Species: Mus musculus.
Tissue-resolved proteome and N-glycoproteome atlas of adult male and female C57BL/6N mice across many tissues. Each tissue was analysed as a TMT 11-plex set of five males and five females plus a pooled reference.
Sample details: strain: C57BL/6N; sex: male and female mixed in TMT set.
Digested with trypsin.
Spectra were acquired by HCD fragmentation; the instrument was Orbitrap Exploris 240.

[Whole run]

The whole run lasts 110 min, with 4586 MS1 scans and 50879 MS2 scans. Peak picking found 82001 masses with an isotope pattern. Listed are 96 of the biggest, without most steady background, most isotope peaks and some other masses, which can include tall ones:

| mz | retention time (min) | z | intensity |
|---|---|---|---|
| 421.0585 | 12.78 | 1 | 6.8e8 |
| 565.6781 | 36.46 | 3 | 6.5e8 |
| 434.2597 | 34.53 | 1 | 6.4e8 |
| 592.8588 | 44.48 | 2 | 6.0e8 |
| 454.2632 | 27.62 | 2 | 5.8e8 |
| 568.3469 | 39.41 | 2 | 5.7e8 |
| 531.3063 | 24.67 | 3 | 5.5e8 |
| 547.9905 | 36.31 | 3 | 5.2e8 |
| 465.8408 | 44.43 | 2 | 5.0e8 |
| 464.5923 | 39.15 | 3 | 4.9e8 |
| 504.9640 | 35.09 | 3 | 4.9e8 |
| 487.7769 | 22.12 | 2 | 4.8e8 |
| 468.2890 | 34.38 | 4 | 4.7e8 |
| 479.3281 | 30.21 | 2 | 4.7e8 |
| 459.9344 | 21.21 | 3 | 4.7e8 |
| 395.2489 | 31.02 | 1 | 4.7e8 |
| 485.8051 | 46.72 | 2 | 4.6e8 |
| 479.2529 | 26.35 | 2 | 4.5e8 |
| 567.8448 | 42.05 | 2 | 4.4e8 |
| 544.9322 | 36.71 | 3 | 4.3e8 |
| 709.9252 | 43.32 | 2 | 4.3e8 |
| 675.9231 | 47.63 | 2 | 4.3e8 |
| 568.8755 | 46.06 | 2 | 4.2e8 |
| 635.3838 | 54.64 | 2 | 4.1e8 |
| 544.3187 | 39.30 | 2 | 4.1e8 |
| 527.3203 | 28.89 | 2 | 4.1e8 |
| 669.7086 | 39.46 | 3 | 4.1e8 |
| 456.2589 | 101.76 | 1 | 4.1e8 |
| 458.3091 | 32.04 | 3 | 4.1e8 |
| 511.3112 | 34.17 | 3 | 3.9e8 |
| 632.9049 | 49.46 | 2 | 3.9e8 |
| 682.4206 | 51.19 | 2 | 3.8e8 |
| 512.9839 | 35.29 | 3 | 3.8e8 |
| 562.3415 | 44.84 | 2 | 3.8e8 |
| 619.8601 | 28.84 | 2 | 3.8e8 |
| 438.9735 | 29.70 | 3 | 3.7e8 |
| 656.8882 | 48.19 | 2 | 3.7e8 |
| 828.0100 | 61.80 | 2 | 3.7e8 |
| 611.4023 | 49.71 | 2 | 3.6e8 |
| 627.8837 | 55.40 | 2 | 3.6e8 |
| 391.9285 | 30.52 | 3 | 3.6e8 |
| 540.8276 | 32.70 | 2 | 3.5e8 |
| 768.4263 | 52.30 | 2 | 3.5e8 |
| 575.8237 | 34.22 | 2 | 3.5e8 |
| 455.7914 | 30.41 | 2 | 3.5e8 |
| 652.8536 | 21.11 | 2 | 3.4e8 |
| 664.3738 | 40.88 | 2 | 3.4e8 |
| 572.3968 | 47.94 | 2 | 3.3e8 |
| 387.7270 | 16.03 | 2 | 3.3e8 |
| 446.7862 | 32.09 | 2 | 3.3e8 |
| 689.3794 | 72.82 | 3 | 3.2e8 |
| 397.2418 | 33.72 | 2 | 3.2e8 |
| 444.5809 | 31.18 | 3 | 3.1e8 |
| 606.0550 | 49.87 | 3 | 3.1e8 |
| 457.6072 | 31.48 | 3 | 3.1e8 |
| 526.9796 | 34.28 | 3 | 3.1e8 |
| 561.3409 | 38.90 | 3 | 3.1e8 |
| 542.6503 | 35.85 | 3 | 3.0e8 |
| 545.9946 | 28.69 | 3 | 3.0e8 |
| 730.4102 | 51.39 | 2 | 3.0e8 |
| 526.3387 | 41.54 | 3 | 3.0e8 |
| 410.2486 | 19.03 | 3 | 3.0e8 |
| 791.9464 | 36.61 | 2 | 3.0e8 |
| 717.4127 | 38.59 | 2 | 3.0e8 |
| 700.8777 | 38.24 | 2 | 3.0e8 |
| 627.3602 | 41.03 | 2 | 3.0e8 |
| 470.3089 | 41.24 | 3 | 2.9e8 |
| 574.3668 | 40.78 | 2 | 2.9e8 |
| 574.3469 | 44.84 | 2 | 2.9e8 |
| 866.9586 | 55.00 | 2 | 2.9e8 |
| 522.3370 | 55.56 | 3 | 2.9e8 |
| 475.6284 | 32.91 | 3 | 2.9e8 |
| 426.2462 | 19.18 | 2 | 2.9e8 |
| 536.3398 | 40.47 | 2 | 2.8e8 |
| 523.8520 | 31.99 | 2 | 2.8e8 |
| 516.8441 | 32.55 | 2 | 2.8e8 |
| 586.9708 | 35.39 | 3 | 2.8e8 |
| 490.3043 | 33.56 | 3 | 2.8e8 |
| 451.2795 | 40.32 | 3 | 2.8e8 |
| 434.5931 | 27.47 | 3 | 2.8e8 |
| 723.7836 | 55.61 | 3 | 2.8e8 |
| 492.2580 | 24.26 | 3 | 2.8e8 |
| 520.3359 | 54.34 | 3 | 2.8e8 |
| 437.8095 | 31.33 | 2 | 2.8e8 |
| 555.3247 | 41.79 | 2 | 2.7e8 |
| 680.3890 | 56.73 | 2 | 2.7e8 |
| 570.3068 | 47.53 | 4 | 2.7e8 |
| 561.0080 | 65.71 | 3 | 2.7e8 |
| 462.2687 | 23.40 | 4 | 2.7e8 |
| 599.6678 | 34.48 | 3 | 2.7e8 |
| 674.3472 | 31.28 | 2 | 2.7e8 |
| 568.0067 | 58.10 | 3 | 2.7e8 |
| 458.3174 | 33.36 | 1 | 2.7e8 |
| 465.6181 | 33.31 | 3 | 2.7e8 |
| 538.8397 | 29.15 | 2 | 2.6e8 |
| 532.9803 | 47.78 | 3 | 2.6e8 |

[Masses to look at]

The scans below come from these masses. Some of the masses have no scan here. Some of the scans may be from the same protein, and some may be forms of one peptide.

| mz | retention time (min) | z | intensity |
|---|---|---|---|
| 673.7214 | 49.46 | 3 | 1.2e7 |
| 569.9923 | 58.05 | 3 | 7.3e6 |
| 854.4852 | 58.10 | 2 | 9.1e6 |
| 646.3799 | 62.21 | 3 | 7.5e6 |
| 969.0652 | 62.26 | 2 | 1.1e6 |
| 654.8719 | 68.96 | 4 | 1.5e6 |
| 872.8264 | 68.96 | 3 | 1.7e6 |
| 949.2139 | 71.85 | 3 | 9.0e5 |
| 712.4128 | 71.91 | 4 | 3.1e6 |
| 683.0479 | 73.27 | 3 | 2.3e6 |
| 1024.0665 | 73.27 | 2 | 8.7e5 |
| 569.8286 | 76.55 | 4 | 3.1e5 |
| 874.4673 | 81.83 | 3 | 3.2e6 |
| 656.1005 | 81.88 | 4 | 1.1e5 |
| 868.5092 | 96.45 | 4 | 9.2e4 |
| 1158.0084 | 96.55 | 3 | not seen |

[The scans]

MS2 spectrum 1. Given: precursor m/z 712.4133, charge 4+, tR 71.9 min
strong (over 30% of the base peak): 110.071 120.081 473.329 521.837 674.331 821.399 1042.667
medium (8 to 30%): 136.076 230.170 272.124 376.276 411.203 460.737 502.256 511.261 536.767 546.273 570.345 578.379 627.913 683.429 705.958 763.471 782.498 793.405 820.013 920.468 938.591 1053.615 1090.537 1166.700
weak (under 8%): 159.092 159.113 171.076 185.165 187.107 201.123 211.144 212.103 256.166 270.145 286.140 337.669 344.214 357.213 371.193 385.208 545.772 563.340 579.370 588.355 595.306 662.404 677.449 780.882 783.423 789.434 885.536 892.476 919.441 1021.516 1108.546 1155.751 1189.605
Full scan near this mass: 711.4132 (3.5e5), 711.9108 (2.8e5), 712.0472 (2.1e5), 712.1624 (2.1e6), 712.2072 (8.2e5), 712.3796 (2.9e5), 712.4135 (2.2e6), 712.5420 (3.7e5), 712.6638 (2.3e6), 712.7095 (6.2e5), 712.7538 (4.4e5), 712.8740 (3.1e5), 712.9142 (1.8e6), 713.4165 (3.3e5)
Putative IDs:
#1 [TMT6plex]-NSDQFVTSVLDGVVLPK[TMT6plex]DPK[TMT6plex] at M+1 [firm, 99%]
Source protein: Carboxylesterase 1F (Ces1f, Q91WU0)
Fragment annotation: 120.081 (imm. F); 159.113 (int SV-CO); 187.107 (int SV); 201.123 (int VT); 211.144 (int LP); 230.170 (tag ion); 256.166 (int GVV); 272.124 (int DGV); 286.140 (int LDG); 344.214 (b_1); 371.193 (int DGVV); 376.276 (y_1); 385.208 (int VLDG); 473.329 (y_2); 521.837 (y_5²⁺); 546.273 (b_3); 570.345 (y_3-H2O); 578.379 (y_6²⁺); 588.355 (y_3); 627.913 (y_7²⁺); 674.331 (b_4); 677.449 (y_8²⁺); 683.429 (int LPK[TMT6plex]D); 705.958 (y_9²⁺); 763.471 (y_10²⁺); 793.405 (a_5); 820.013 (y_11²⁺); 821.399 (b_5); 892.476 (a_6); 920.468 (b_6); 1021.516 (b_7); 1042.667 (y_5); 1090.537 (b_8-H2O); 1108.546 (b_8); 1155.751 (y_6); 1189.605 (b_9-H2O)

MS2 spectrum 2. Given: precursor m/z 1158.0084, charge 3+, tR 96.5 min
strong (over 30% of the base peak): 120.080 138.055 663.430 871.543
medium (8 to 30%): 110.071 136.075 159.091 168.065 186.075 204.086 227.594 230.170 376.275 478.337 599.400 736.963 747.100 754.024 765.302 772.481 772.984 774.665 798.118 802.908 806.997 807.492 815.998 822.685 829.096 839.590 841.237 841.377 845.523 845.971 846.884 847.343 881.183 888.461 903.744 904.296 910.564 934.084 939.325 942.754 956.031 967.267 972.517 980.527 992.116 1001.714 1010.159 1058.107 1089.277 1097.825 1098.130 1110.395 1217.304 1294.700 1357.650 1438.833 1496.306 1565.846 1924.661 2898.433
Putative IDs:
#1 [TMT6plex]-K[TMT6plex]AIALLEQFASMTGIPEDIIPVAVEK[TMT6plex] at M+1 [good, 90%]
Source protein: Carboxylesterase 1F (Ces1f, Q91WU0)
Fragment annotation: 120.080 (imm. F); 230.170 (tag ion); 376.275 (y_1); 478.337 (b_5²⁺); 599.400 (b_7²⁺); 663.430 (b_8²⁺); 736.963 (b_9²⁺); 772.481 (b_10²⁺); 772.984 (b_10²⁺+i); 806.997 (b_11-H2O²⁺); 807.492 (b_11-NH3²⁺); 815.998 (b_11²⁺); 871.543 (y_6); 1438.833 (y_11)

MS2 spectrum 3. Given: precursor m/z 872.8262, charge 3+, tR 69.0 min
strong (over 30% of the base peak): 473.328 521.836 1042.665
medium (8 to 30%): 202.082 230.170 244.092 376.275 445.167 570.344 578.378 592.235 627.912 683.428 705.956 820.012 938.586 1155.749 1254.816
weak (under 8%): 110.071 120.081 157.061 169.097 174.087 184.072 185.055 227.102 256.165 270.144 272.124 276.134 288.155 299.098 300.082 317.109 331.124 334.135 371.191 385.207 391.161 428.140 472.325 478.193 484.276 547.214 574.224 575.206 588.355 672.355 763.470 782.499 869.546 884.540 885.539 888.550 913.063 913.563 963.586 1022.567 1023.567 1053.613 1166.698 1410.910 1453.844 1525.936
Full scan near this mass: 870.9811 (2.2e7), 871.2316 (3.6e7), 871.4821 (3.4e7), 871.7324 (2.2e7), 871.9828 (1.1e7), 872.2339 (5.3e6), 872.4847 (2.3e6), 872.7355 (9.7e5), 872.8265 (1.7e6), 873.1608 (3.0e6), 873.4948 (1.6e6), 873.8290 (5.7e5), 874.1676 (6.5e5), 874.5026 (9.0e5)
Putative IDs:
#1 NSDQFVTSVLDGVVLPK[TMT6plex]DPK[TMT6plex] [firm, 99%]
Source protein: Carboxylesterase 1F (Ces1f, Q91WU0)
Fragment annotation: 120.081 (imm. F); 174.087 (a_2); 184.072 (b_2-H2O); 185.055 (b_2-NH3); 202.082 (b_2); 230.170 (tag ion); 244.092 (int DQ); 256.165 (int GVV); 270.144 (int VTS-H2O); 272.124 (int DGV); 276.134 (int QF); 288.155 (int VTS); 299.098 (b_3-H2O); 300.082 (b_3-NH3); 317.109 (b_3); 331.124 (int SDQ); 371.191 (int DGVV); 376.275 (y_1); 385.207 (int VLDG); 391.161 (int DQF); 428.140 (b_4-NH3); 445.167 (b_4); 473.328 (y_2); 478.193 (int SDQF); 521.836 (y_5²⁺); 570.344 (y_3-H2O); 574.224 (b_5-H2O); 575.206 (b_5-NH3); 578.378 (y_6²⁺); 588.355 (y_3); 592.235 (b_5); 627.912 (y_7²⁺); 683.428 (int LPK[TMT6plex]D); 705.956 (y_9²⁺); 763.470 (y_10²⁺); 820.012 (y_11²⁺); 869.546 (y_12²⁺); 913.063 (y_13²⁺); 913.563 (y_13²⁺+i); 963.586 (y_14²⁺); 1042.665 (y_5); 1155.749 (y_6); 1254.816 (y_7); 1410.910 (y_9); 1525.936 (y_10)

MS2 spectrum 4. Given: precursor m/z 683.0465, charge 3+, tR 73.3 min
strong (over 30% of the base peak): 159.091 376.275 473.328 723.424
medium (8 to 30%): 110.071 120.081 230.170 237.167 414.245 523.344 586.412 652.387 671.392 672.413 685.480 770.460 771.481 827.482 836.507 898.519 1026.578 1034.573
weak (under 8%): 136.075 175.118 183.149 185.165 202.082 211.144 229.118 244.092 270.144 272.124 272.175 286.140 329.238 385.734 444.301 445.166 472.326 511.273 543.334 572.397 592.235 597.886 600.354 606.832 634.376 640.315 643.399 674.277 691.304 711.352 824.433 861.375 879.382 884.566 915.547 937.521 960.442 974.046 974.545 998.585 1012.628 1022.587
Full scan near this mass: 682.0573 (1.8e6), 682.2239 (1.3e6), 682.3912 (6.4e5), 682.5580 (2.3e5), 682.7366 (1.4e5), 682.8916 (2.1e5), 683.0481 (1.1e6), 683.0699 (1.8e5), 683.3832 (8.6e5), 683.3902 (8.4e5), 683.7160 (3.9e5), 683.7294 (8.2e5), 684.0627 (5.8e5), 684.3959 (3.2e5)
Compared with scan 3, this peptide measures about 569.34 Da lighter. Shared peaks include scan 3's b_2, b_4, b_5, y_1 and y_2. Moved by the same mass, divided by the ion's charge: that scan's y_5²⁺ to 237.167 (y_2²⁺ here), y_6 to 586.412 (y_3 here), y_7 to 685.480 (y_4 here).
Putative IDs:
#1 NSDQFVTSVLDGVVLPK[TMT6plex] [firm, 99%]
Source protein: Carboxylesterase 1F (Ces1f, Q91WU0)
Fragment annotation: 120.081 (imm. F); 202.082 (b_2); 230.170 (tag ion); 237.167 (y_2²⁺); 272.124 (int DGV); 286.140 (int LDG); 376.275 (y_1); 445.166 (b_4); 473.328 (y_2); 586.412 (y_3); 592.235 (b_5); 674.277 (b_6-NH3); 685.480 (y_4); 691.304 (b_6); 861.375 (b_8-H2O); 879.382 (b_8); 960.442 (b_9-H2O)

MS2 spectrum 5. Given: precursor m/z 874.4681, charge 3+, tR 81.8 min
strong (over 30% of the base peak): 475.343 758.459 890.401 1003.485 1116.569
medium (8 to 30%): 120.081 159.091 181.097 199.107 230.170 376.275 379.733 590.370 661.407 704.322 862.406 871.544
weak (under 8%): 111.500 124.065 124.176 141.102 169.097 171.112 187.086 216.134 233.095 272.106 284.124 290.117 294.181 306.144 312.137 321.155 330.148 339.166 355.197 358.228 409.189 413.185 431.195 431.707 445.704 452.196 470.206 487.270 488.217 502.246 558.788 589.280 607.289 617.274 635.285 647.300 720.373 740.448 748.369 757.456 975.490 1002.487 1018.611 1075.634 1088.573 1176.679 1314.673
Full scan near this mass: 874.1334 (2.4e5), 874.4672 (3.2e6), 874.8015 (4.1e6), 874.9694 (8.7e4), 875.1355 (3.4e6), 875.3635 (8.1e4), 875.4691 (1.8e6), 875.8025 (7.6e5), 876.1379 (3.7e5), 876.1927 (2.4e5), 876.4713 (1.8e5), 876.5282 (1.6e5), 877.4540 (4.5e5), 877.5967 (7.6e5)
Putative IDs:
#1 [TMT6plex]-QEC[Carbamidomethyl]GWLLPTMTGFLPADVK[TMT6plex] [firm, 99%]
Source protein: Carboxylesterase 1F (Ces1f, Q91WU0)
Fragment annotation: 120.081 (imm. F); 141.102 (int PA-CO); 159.091 (imm. W); 169.097 (int PA); 171.112 (int PT-CO); 181.097 (int PT-H2O); 199.107 (int PT); 230.170 (tag ion); 233.095 (int TM); 272.106 (int MTG-H2O); 284.124 (int PAD); 290.117 (int MTG); 306.144 (int TGF); 312.137 (int PTM-H2O); 330.148 (int PTM); 358.228 (b_1); 376.275 (y_1); 379.733 (y_5²⁺); 431.195 (int PTMT); 475.343 (y_2); 487.270 (b_2); 488.217 (int PTMTG); 590.370 (y_3); 635.285 (int PTMTGF); 647.300 (b_3); 661.407 (y_4); 704.322 (b_4); 740.448 (y_5-H2O); 758.459 (y_5); 862.406 (a_5); 871.544 (y_6); 890.401 (b_5); 975.490 (a_6); 1003.485 (b_6); 1018.611 (y_7); 1075.634 (y_8); 1088.573 (a_7); 1116.569 (b_7); 1176.679 (y_9); 1314.673 (b_9)

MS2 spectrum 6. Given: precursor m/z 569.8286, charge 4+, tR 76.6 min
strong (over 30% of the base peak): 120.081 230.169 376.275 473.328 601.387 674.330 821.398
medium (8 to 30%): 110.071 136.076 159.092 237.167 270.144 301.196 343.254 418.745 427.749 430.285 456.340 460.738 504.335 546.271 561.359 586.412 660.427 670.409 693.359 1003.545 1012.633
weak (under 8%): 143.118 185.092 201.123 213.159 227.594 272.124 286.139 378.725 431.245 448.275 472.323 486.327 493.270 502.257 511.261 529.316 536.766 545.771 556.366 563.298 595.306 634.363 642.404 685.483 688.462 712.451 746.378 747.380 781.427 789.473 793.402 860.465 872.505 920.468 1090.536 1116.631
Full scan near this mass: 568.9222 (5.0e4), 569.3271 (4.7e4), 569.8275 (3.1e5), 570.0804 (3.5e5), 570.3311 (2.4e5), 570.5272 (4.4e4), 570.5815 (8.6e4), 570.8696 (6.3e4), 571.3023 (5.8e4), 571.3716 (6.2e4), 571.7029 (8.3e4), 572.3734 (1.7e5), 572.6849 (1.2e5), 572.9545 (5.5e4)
Relative to scan 4, this peptide measures about 229.17 Da heavier. Recurring here: scan 4's y_1, y_2, y_2²⁺, y_3 and y_4. Moved by the same mass: scan 4's b_2 to 431.245, b_4 to 674.330, b_5 to 821.398, b_6 to 920.468.
Putative IDs:
#1 [TMT6plex]-NSDQFVTSVLDGVVLPK[TMT6plex] [firm, 99%]
Source protein: Carboxylesterase 1F (Ces1f, Q91WU0)
Fragment annotation: 120.081 (imm. F); 201.123 (int VT); 213.159 (int VL); 230.169 (tag ion); 237.167 (y_2²⁺); 272.124 (int DGV); 286.139 (int LDG); 376.275 (y_1); 431.245 (b_2); 473.328 (y_2); 546.271 (b_3); 586.412 (y_3); 670.409 (y_11-NH3²⁺); 674.330 (b_4); 685.483 (y_4); 793.402 (a_5); 821.398 (b_5); 920.468 (b_6); 1090.536 (b_8-H2O)
Further peaks fit a co-eluting peptide: [TMT6plex]-AALAGGTTMIIDFAIPQK[TMT6plex]/4 at m/z 569.83, with 504.335 (y_2); 556.366 (b_4); 601.387 (y_3); 872.505 (b_8); 1003.545 (b_9); 1116.631 (b_10)

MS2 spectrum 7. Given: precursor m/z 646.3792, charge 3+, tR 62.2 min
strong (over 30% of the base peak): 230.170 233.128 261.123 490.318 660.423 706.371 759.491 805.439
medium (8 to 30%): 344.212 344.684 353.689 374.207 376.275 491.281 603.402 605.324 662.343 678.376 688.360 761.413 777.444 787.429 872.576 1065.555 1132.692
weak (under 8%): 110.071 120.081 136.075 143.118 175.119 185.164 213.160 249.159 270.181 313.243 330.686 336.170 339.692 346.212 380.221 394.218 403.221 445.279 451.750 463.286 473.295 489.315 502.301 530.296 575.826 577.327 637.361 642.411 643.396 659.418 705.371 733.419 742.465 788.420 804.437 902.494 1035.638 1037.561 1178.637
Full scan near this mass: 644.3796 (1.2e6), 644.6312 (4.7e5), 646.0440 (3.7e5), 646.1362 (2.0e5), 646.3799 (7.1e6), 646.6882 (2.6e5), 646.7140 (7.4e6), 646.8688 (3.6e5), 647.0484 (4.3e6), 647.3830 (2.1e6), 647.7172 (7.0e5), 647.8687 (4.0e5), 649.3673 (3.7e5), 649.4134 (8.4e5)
Putative IDs:
#1 [TMT6plex]-NFNTVPYIVGINK[TMT6plex] [firm, 99%]
Source protein: Carboxylesterase 1F (Ces1f, Q91WU0) (or a close relative)
Fragment annotation: 120.081 (imm. F); 136.075 (imm. Y); 185.164 (int IV-CO); 213.160 (int IV); 230.170 (tag ion); 233.128 (int PY-CO); 261.123 (int PY); 270.181 (int IVG); 344.212 (b_1); 374.207 (int PYI); 376.275 (y_1); 463.286 (a_2); 473.295 (y_2-NH3); 490.318 (y_2); 491.281 (b_2); 530.296 (int PYIVG); 577.327 (a_3); 603.402 (y_3); 605.324 (b_3); 642.411 (y_4-H2O); 643.396 (y_4-NH3); 660.423 (y_4); 678.376 (a_4); 688.360 (b_4-H2O); 706.371 (b_4); 742.465 (y_5-NH3); 759.491 (y_5); 777.444 (a_5); 787.429 (b_5-H2O); 788.420 (b_5-NH3); 805.439 (b_5); 872.576 (y_6); 902.494 (b_6); 1035.638 (y_7); 1037.561 (a_7); 1065.555 (b_7); 1132.692 (y_8); 1178.637 (b_8)

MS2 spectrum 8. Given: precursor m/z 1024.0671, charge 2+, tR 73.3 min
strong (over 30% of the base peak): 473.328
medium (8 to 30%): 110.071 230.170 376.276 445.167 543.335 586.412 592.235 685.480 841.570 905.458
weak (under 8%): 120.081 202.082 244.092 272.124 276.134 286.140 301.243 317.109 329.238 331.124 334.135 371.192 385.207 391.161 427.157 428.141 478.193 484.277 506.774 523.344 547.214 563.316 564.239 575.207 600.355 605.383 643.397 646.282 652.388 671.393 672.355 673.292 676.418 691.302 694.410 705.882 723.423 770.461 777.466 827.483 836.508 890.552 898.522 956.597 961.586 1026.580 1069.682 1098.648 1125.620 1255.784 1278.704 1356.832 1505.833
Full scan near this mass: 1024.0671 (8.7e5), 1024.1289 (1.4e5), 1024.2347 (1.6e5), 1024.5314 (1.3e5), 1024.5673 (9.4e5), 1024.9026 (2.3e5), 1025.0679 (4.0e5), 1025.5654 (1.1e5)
Same neutral mass as scan 4, in a different charge state and at about the same time. Recurring here: scan 4's b_2, b_4, b_5, b_6, y_1, y_2, y_3 and y_4.
Putative IDs:
#1 NSDQFVTSVLDGVVLPK[TMT6plex] [firm, 99%]
Source protein: Carboxylesterase 1F (Ces1f, Q91WU0)
Fragment annotation: 120.081 (imm. F); 202.082 (b_2); 230.170 (tag ion); 244.092 (int DQ); 272.124 (int DGV); 276.134 (int QF); 286.140 (int LDG); 317.109 (b_3); 331.124 (int SDQ); 371.192 (int DGVV); 376.276 (y_1); 385.207 (int VLDG); 391.161 (int DQF); 427.157 (b_4-H2O); 428.141 (b_4-NH3); 445.167 (b_4); 473.328 (y_2); 478.193 (int SDQF); 564.239 (a_5); 575.207 (b_5-NH3); 586.412 (y_3); 592.235 (b_5); 673.292 (b_6-H2O); 685.480 (y_4); 691.302 (b_6); 841.570 (y_6); 956.597 (y_7); 1069.682 (y_8); 1255.784 (y_10); 1356.832 (y_11)

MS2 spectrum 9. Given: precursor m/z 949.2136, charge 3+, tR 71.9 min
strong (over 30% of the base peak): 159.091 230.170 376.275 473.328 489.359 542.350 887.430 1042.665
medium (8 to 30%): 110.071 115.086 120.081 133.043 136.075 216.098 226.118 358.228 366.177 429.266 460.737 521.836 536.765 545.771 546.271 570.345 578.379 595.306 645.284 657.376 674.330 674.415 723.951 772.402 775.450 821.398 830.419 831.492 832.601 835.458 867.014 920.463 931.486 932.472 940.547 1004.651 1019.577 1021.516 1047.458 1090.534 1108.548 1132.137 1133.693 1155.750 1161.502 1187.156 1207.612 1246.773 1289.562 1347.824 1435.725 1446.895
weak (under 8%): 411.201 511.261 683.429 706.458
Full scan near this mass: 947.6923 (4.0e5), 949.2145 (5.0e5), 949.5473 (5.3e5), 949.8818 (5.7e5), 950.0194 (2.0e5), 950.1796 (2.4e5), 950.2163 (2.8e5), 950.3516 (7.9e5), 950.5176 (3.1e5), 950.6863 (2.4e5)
Against scan 3, this peptide measures about 229.16 Da heavier. Shared peaks include scan 3's y_1, y_2, y_5, y_5²⁺, y_6 and y_6²⁺. Shifted by that mass: scan 3's b_3 to 546.271, b_4 to 674.330, b_5 to 821.398.
Putative IDs:
#1 [TMT6plex]-NSDQFVTSVLDGVVLPK[TMT6plex]DPK[TMT6plex] [firm, 99%]
Source protein: Carboxylesterase 1F (Ces1f, Q91WU0)
Fragment annotation: 120.081 (imm. F); 230.170 (tag ion); 376.275 (y_1); 473.328 (y_2); 521.836 (y_5²⁺); 546.271 (b_3); 570.345 (y_3-H2O); 578.379 (y_6²⁺); 674.330 (b_4); 683.429 (int LPK[TMT6plex]D); 821.398 (b_5); 920.463 (b_6); 1021.516 (b_7); 1042.665 (y_5); 1090.534 (b_8-H2O); 1108.548 (b_8); 1155.750 (y_6); 1187.156 (b_18²⁺); 1207.612 (b_9); 1435.725 (b_11)

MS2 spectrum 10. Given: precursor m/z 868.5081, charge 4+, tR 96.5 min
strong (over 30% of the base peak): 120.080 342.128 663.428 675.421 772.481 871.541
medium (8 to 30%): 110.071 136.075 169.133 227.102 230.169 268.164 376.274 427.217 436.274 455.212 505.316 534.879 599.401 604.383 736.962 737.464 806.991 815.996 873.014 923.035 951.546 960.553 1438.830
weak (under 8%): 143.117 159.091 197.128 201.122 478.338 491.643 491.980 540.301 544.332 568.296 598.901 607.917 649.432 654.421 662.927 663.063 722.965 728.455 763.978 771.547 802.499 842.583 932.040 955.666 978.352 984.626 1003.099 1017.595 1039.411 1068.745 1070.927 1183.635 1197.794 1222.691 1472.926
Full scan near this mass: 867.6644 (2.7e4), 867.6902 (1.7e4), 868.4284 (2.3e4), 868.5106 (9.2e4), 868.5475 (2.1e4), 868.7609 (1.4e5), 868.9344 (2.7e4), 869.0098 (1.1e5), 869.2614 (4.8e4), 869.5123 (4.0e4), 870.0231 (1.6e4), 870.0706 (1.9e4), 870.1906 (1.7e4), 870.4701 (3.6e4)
Putative IDs:
#1 [TMT6plex]-K[TMT6plex]AIALLEQFASMTGIPEDIIPVAVEK[TMT6plex] [firm, 99%]
Source protein: Carboxylesterase 1F (Ces1f, Q91WU0)
Fragment annotation: 120.080 (imm. F); 169.133 (int PV-CO); 197.128 (int PV); 227.102 (int PE); 230.169 (tag ion); 268.164 (int GIP); 342.128 (int PED); 376.274 (y_1); 436.274 (y_6²⁺); 455.212 (int IPED); 478.338 (b_5²⁺); 505.316 (y_2); 534.879 (b_6²⁺); 568.296 (int PEDII); 599.401 (b_7²⁺); 604.383 (y_3); 654.421 (b_8-H2O²⁺); 663.428 (b_8²⁺); 675.421 (y_4); 728.455 (b_9-NH3²⁺); 736.962 (b_9²⁺); 737.464 (b_9²⁺+i); 771.547 (b_3); 772.481 (b_10²⁺); 806.991 (b_11-H2O²⁺); 815.996 (b_11²⁺); 842.583 (b_4); 871.541 (y_6); 923.035 (b_13-H2O²⁺); 932.040 (b_13²⁺); 951.546 (b_14-H2O²⁺); 955.666 (b_5); 960.553 (b_14²⁺); 984.626 (y_7); 1068.745 (b_6); 1197.794 (b_7); 1438.830 (y_11); 1472.926 (b_9)

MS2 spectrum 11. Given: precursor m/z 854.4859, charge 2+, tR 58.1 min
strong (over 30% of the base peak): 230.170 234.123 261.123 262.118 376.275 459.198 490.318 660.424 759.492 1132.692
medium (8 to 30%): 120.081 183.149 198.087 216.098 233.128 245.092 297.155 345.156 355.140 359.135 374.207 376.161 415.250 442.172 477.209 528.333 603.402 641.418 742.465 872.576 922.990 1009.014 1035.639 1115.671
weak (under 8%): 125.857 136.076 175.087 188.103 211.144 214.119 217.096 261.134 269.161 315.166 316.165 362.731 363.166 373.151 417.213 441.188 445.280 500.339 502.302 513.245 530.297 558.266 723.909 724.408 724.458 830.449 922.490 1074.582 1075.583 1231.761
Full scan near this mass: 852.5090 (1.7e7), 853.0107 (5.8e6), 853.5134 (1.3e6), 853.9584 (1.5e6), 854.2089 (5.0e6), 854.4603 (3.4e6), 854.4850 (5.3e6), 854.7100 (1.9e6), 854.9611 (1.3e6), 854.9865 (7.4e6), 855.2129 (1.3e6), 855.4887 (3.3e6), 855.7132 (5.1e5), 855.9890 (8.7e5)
Compared with scan 7, this peptide measures about 229.16 Da lighter. Shared peaks include scan 7's y_1, y_2, y_3, y_4, y_5, y_6, y_7 and y_8. Shifted by that mass: scan 7's b_2 to 262.118, b_3 to 376.161, b_4 to 477.209.
Putative IDs:
#1 NFNTVPYIVGINK[TMT6plex] [firm, 99%]
Source protein: Carboxylesterase 1F (Ces1f, Q91WU0) (or a close relative)
Fragment annotation: 120.081 (imm. F); 136.076 (imm. Y); 188.103 (int NT-CO); 198.087 (int NT-H2O); 216.098 (int NT); 230.170 (tag ion); 233.128 (int PY-CO); 234.123 (a_2); 245.092 (b_2-NH3); 261.123 (int PY); 262.118 (b_2); 297.155 (int NTV-H2O); 315.166 (int NTV); 345.156 (int FNT-H2O); 359.135 (b_3-NH3); 363.166 (int FNT); 374.207 (int PYI); 376.161 (b_3); 376.275 (y_1); 459.198 (b_4-H2O); 477.209 (b_4); 490.318 (y_2); 530.297 (int PYIVG); 558.266 (b_5-H2O); 603.402 (y_3); 660.424 (y_4); 742.465 (y_5-NH3); 759.492 (y_5); 872.576 (y_6); 1035.639 (y_7); 1115.671 (y_8-NH3); 1132.692 (y_8); 1231.761 (y_9)

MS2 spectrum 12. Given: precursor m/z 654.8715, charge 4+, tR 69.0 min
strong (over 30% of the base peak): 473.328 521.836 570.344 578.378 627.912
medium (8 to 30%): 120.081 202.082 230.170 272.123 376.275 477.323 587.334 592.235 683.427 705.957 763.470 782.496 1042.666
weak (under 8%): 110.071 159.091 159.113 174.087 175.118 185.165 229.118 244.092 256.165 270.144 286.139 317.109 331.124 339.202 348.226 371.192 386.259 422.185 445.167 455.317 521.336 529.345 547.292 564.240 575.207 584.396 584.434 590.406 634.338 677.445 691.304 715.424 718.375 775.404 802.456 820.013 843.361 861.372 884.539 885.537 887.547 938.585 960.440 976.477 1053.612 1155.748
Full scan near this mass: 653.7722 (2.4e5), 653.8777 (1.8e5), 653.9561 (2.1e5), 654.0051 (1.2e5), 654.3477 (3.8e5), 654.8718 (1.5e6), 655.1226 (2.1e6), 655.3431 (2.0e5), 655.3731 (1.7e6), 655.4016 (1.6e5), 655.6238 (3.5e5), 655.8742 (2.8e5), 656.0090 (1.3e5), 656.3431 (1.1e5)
The same neutral mass as scan 3, at another charge and at about the same time. Shared peaks include that scan's y_5, y_5²⁺, y_6, y_6²⁺, y_7²⁺, y_9²⁺, y_10²⁺ and y_11²⁺.
Putative IDs:
#1 NSDQFVTSVLDGVVLPK[TMT6plex]DPK[TMT6plex] [firm, 99%]
Source protein: Carboxylesterase 1F (Ces1f, Q91WU0)
Fragment annotation: 120.081 (imm. F); 174.087 (a_2); 202.082 (b_2); 229.118 (int LD); 230.170 (tag ion); 244.092 (int DQ); 256.165 (int GVV); 272.123 (int DGV); 286.139 (int LDG); 317.109 (b_3); 331.124 (int SDQ); 348.226 (y_5³⁺); 371.192 (int DGVV); 376.275 (y_1); 445.167 (b_4); 455.317 (y_2-H2O); 473.328 (y_2); 521.836 (y_5²⁺); 564.240 (a_5); 570.344 (y_3-H2O); 575.207 (b_5-NH3); 578.378 (y_6²⁺); 592.235 (b_5); 627.912 (y_7²⁺); 677.445 (y_8²⁺); 683.427 (int LPK[TMT6plex]D); 691.304 (b_6); 705.957 (y_9²⁺); 763.470 (y_10²⁺); 820.013 (y_11²⁺); 861.372 (b_8-H2O); 960.440 (b_9-H2O); 1042.666 (y_5); 1155.748 (y_6)

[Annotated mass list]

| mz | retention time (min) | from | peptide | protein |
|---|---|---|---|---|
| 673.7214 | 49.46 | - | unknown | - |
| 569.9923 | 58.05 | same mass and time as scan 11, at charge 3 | NFNTVPYIVGINK[TMT6plex] | Ces1f (or a close relative) |
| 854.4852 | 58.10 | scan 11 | NFNTVPYIVGINK[TMT6plex] | Ces1f (or a close relative) |
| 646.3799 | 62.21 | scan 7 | [TMT6plex]-NFNTVPYIVGINK[TMT6plex] | Ces1f (or a close relative) |
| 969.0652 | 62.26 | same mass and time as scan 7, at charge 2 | [TMT6plex]-NFNTVPYIVGINK[TMT6plex] | Ces1f (or a close relative) |
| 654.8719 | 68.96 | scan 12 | NSDQFVTSVLDGVVLPK[TMT6plex]DPK[TMT6plex] | Ces1f |
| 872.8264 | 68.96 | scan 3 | NSDQFVTSVLDGVVLPK[TMT6plex]DPK[TMT6plex] | Ces1f |
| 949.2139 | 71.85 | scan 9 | [TMT6plex]-NSDQFVTSVLDGVVLPK[TMT6plex]DPK[TMT6plex] | Ces1f |
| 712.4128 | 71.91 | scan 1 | [TMT6plex]-NSDQFVTSVLDGVVLPK[TMT6plex]DPK[TMT6plex] at M+1 | Ces1f |
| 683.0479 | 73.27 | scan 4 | NSDQFVTSVLDGVVLPK[TMT6plex] | Ces1f |
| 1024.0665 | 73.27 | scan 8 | NSDQFVTSVLDGVVLPK[TMT6plex] | Ces1f |
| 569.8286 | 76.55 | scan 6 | [TMT6plex]-NSDQFVTSVLDGVVLPK[TMT6plex] | Ces1f |
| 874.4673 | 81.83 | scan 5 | [TMT6plex]-QEC[Carbamidomethyl]GWLLPTMTGFLPADVK[TMT6plex] | Ces1f |
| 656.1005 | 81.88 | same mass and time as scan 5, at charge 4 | [TMT6plex]-QEC[Carbamidomethyl]GWLLPTMTGFLPADVK[TMT6plex] | Ces1f |
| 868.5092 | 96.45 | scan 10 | [TMT6plex]-K[TMT6plex]AIALLEQFASMTGIPEDIIPVAVEK[TMT6plex] | Ces1f |
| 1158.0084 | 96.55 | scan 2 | [TMT6plex]-K[TMT6plex]AIALLEQFASMTGIPEDIIPVAVEK[TMT6plex] at M+1 | Ces1f |

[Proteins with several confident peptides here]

- Scans 1, 2, 3, 4, 5, 6, 7, 8, 9, 10, 11 and 12: 5 peptides of Carboxylesterase 1F (Ces1f, Q91WU0). These scans cover residues 313-332, 339-370 and 375-400 of its 561 residues. 1 of the peptides could also come from a close relative.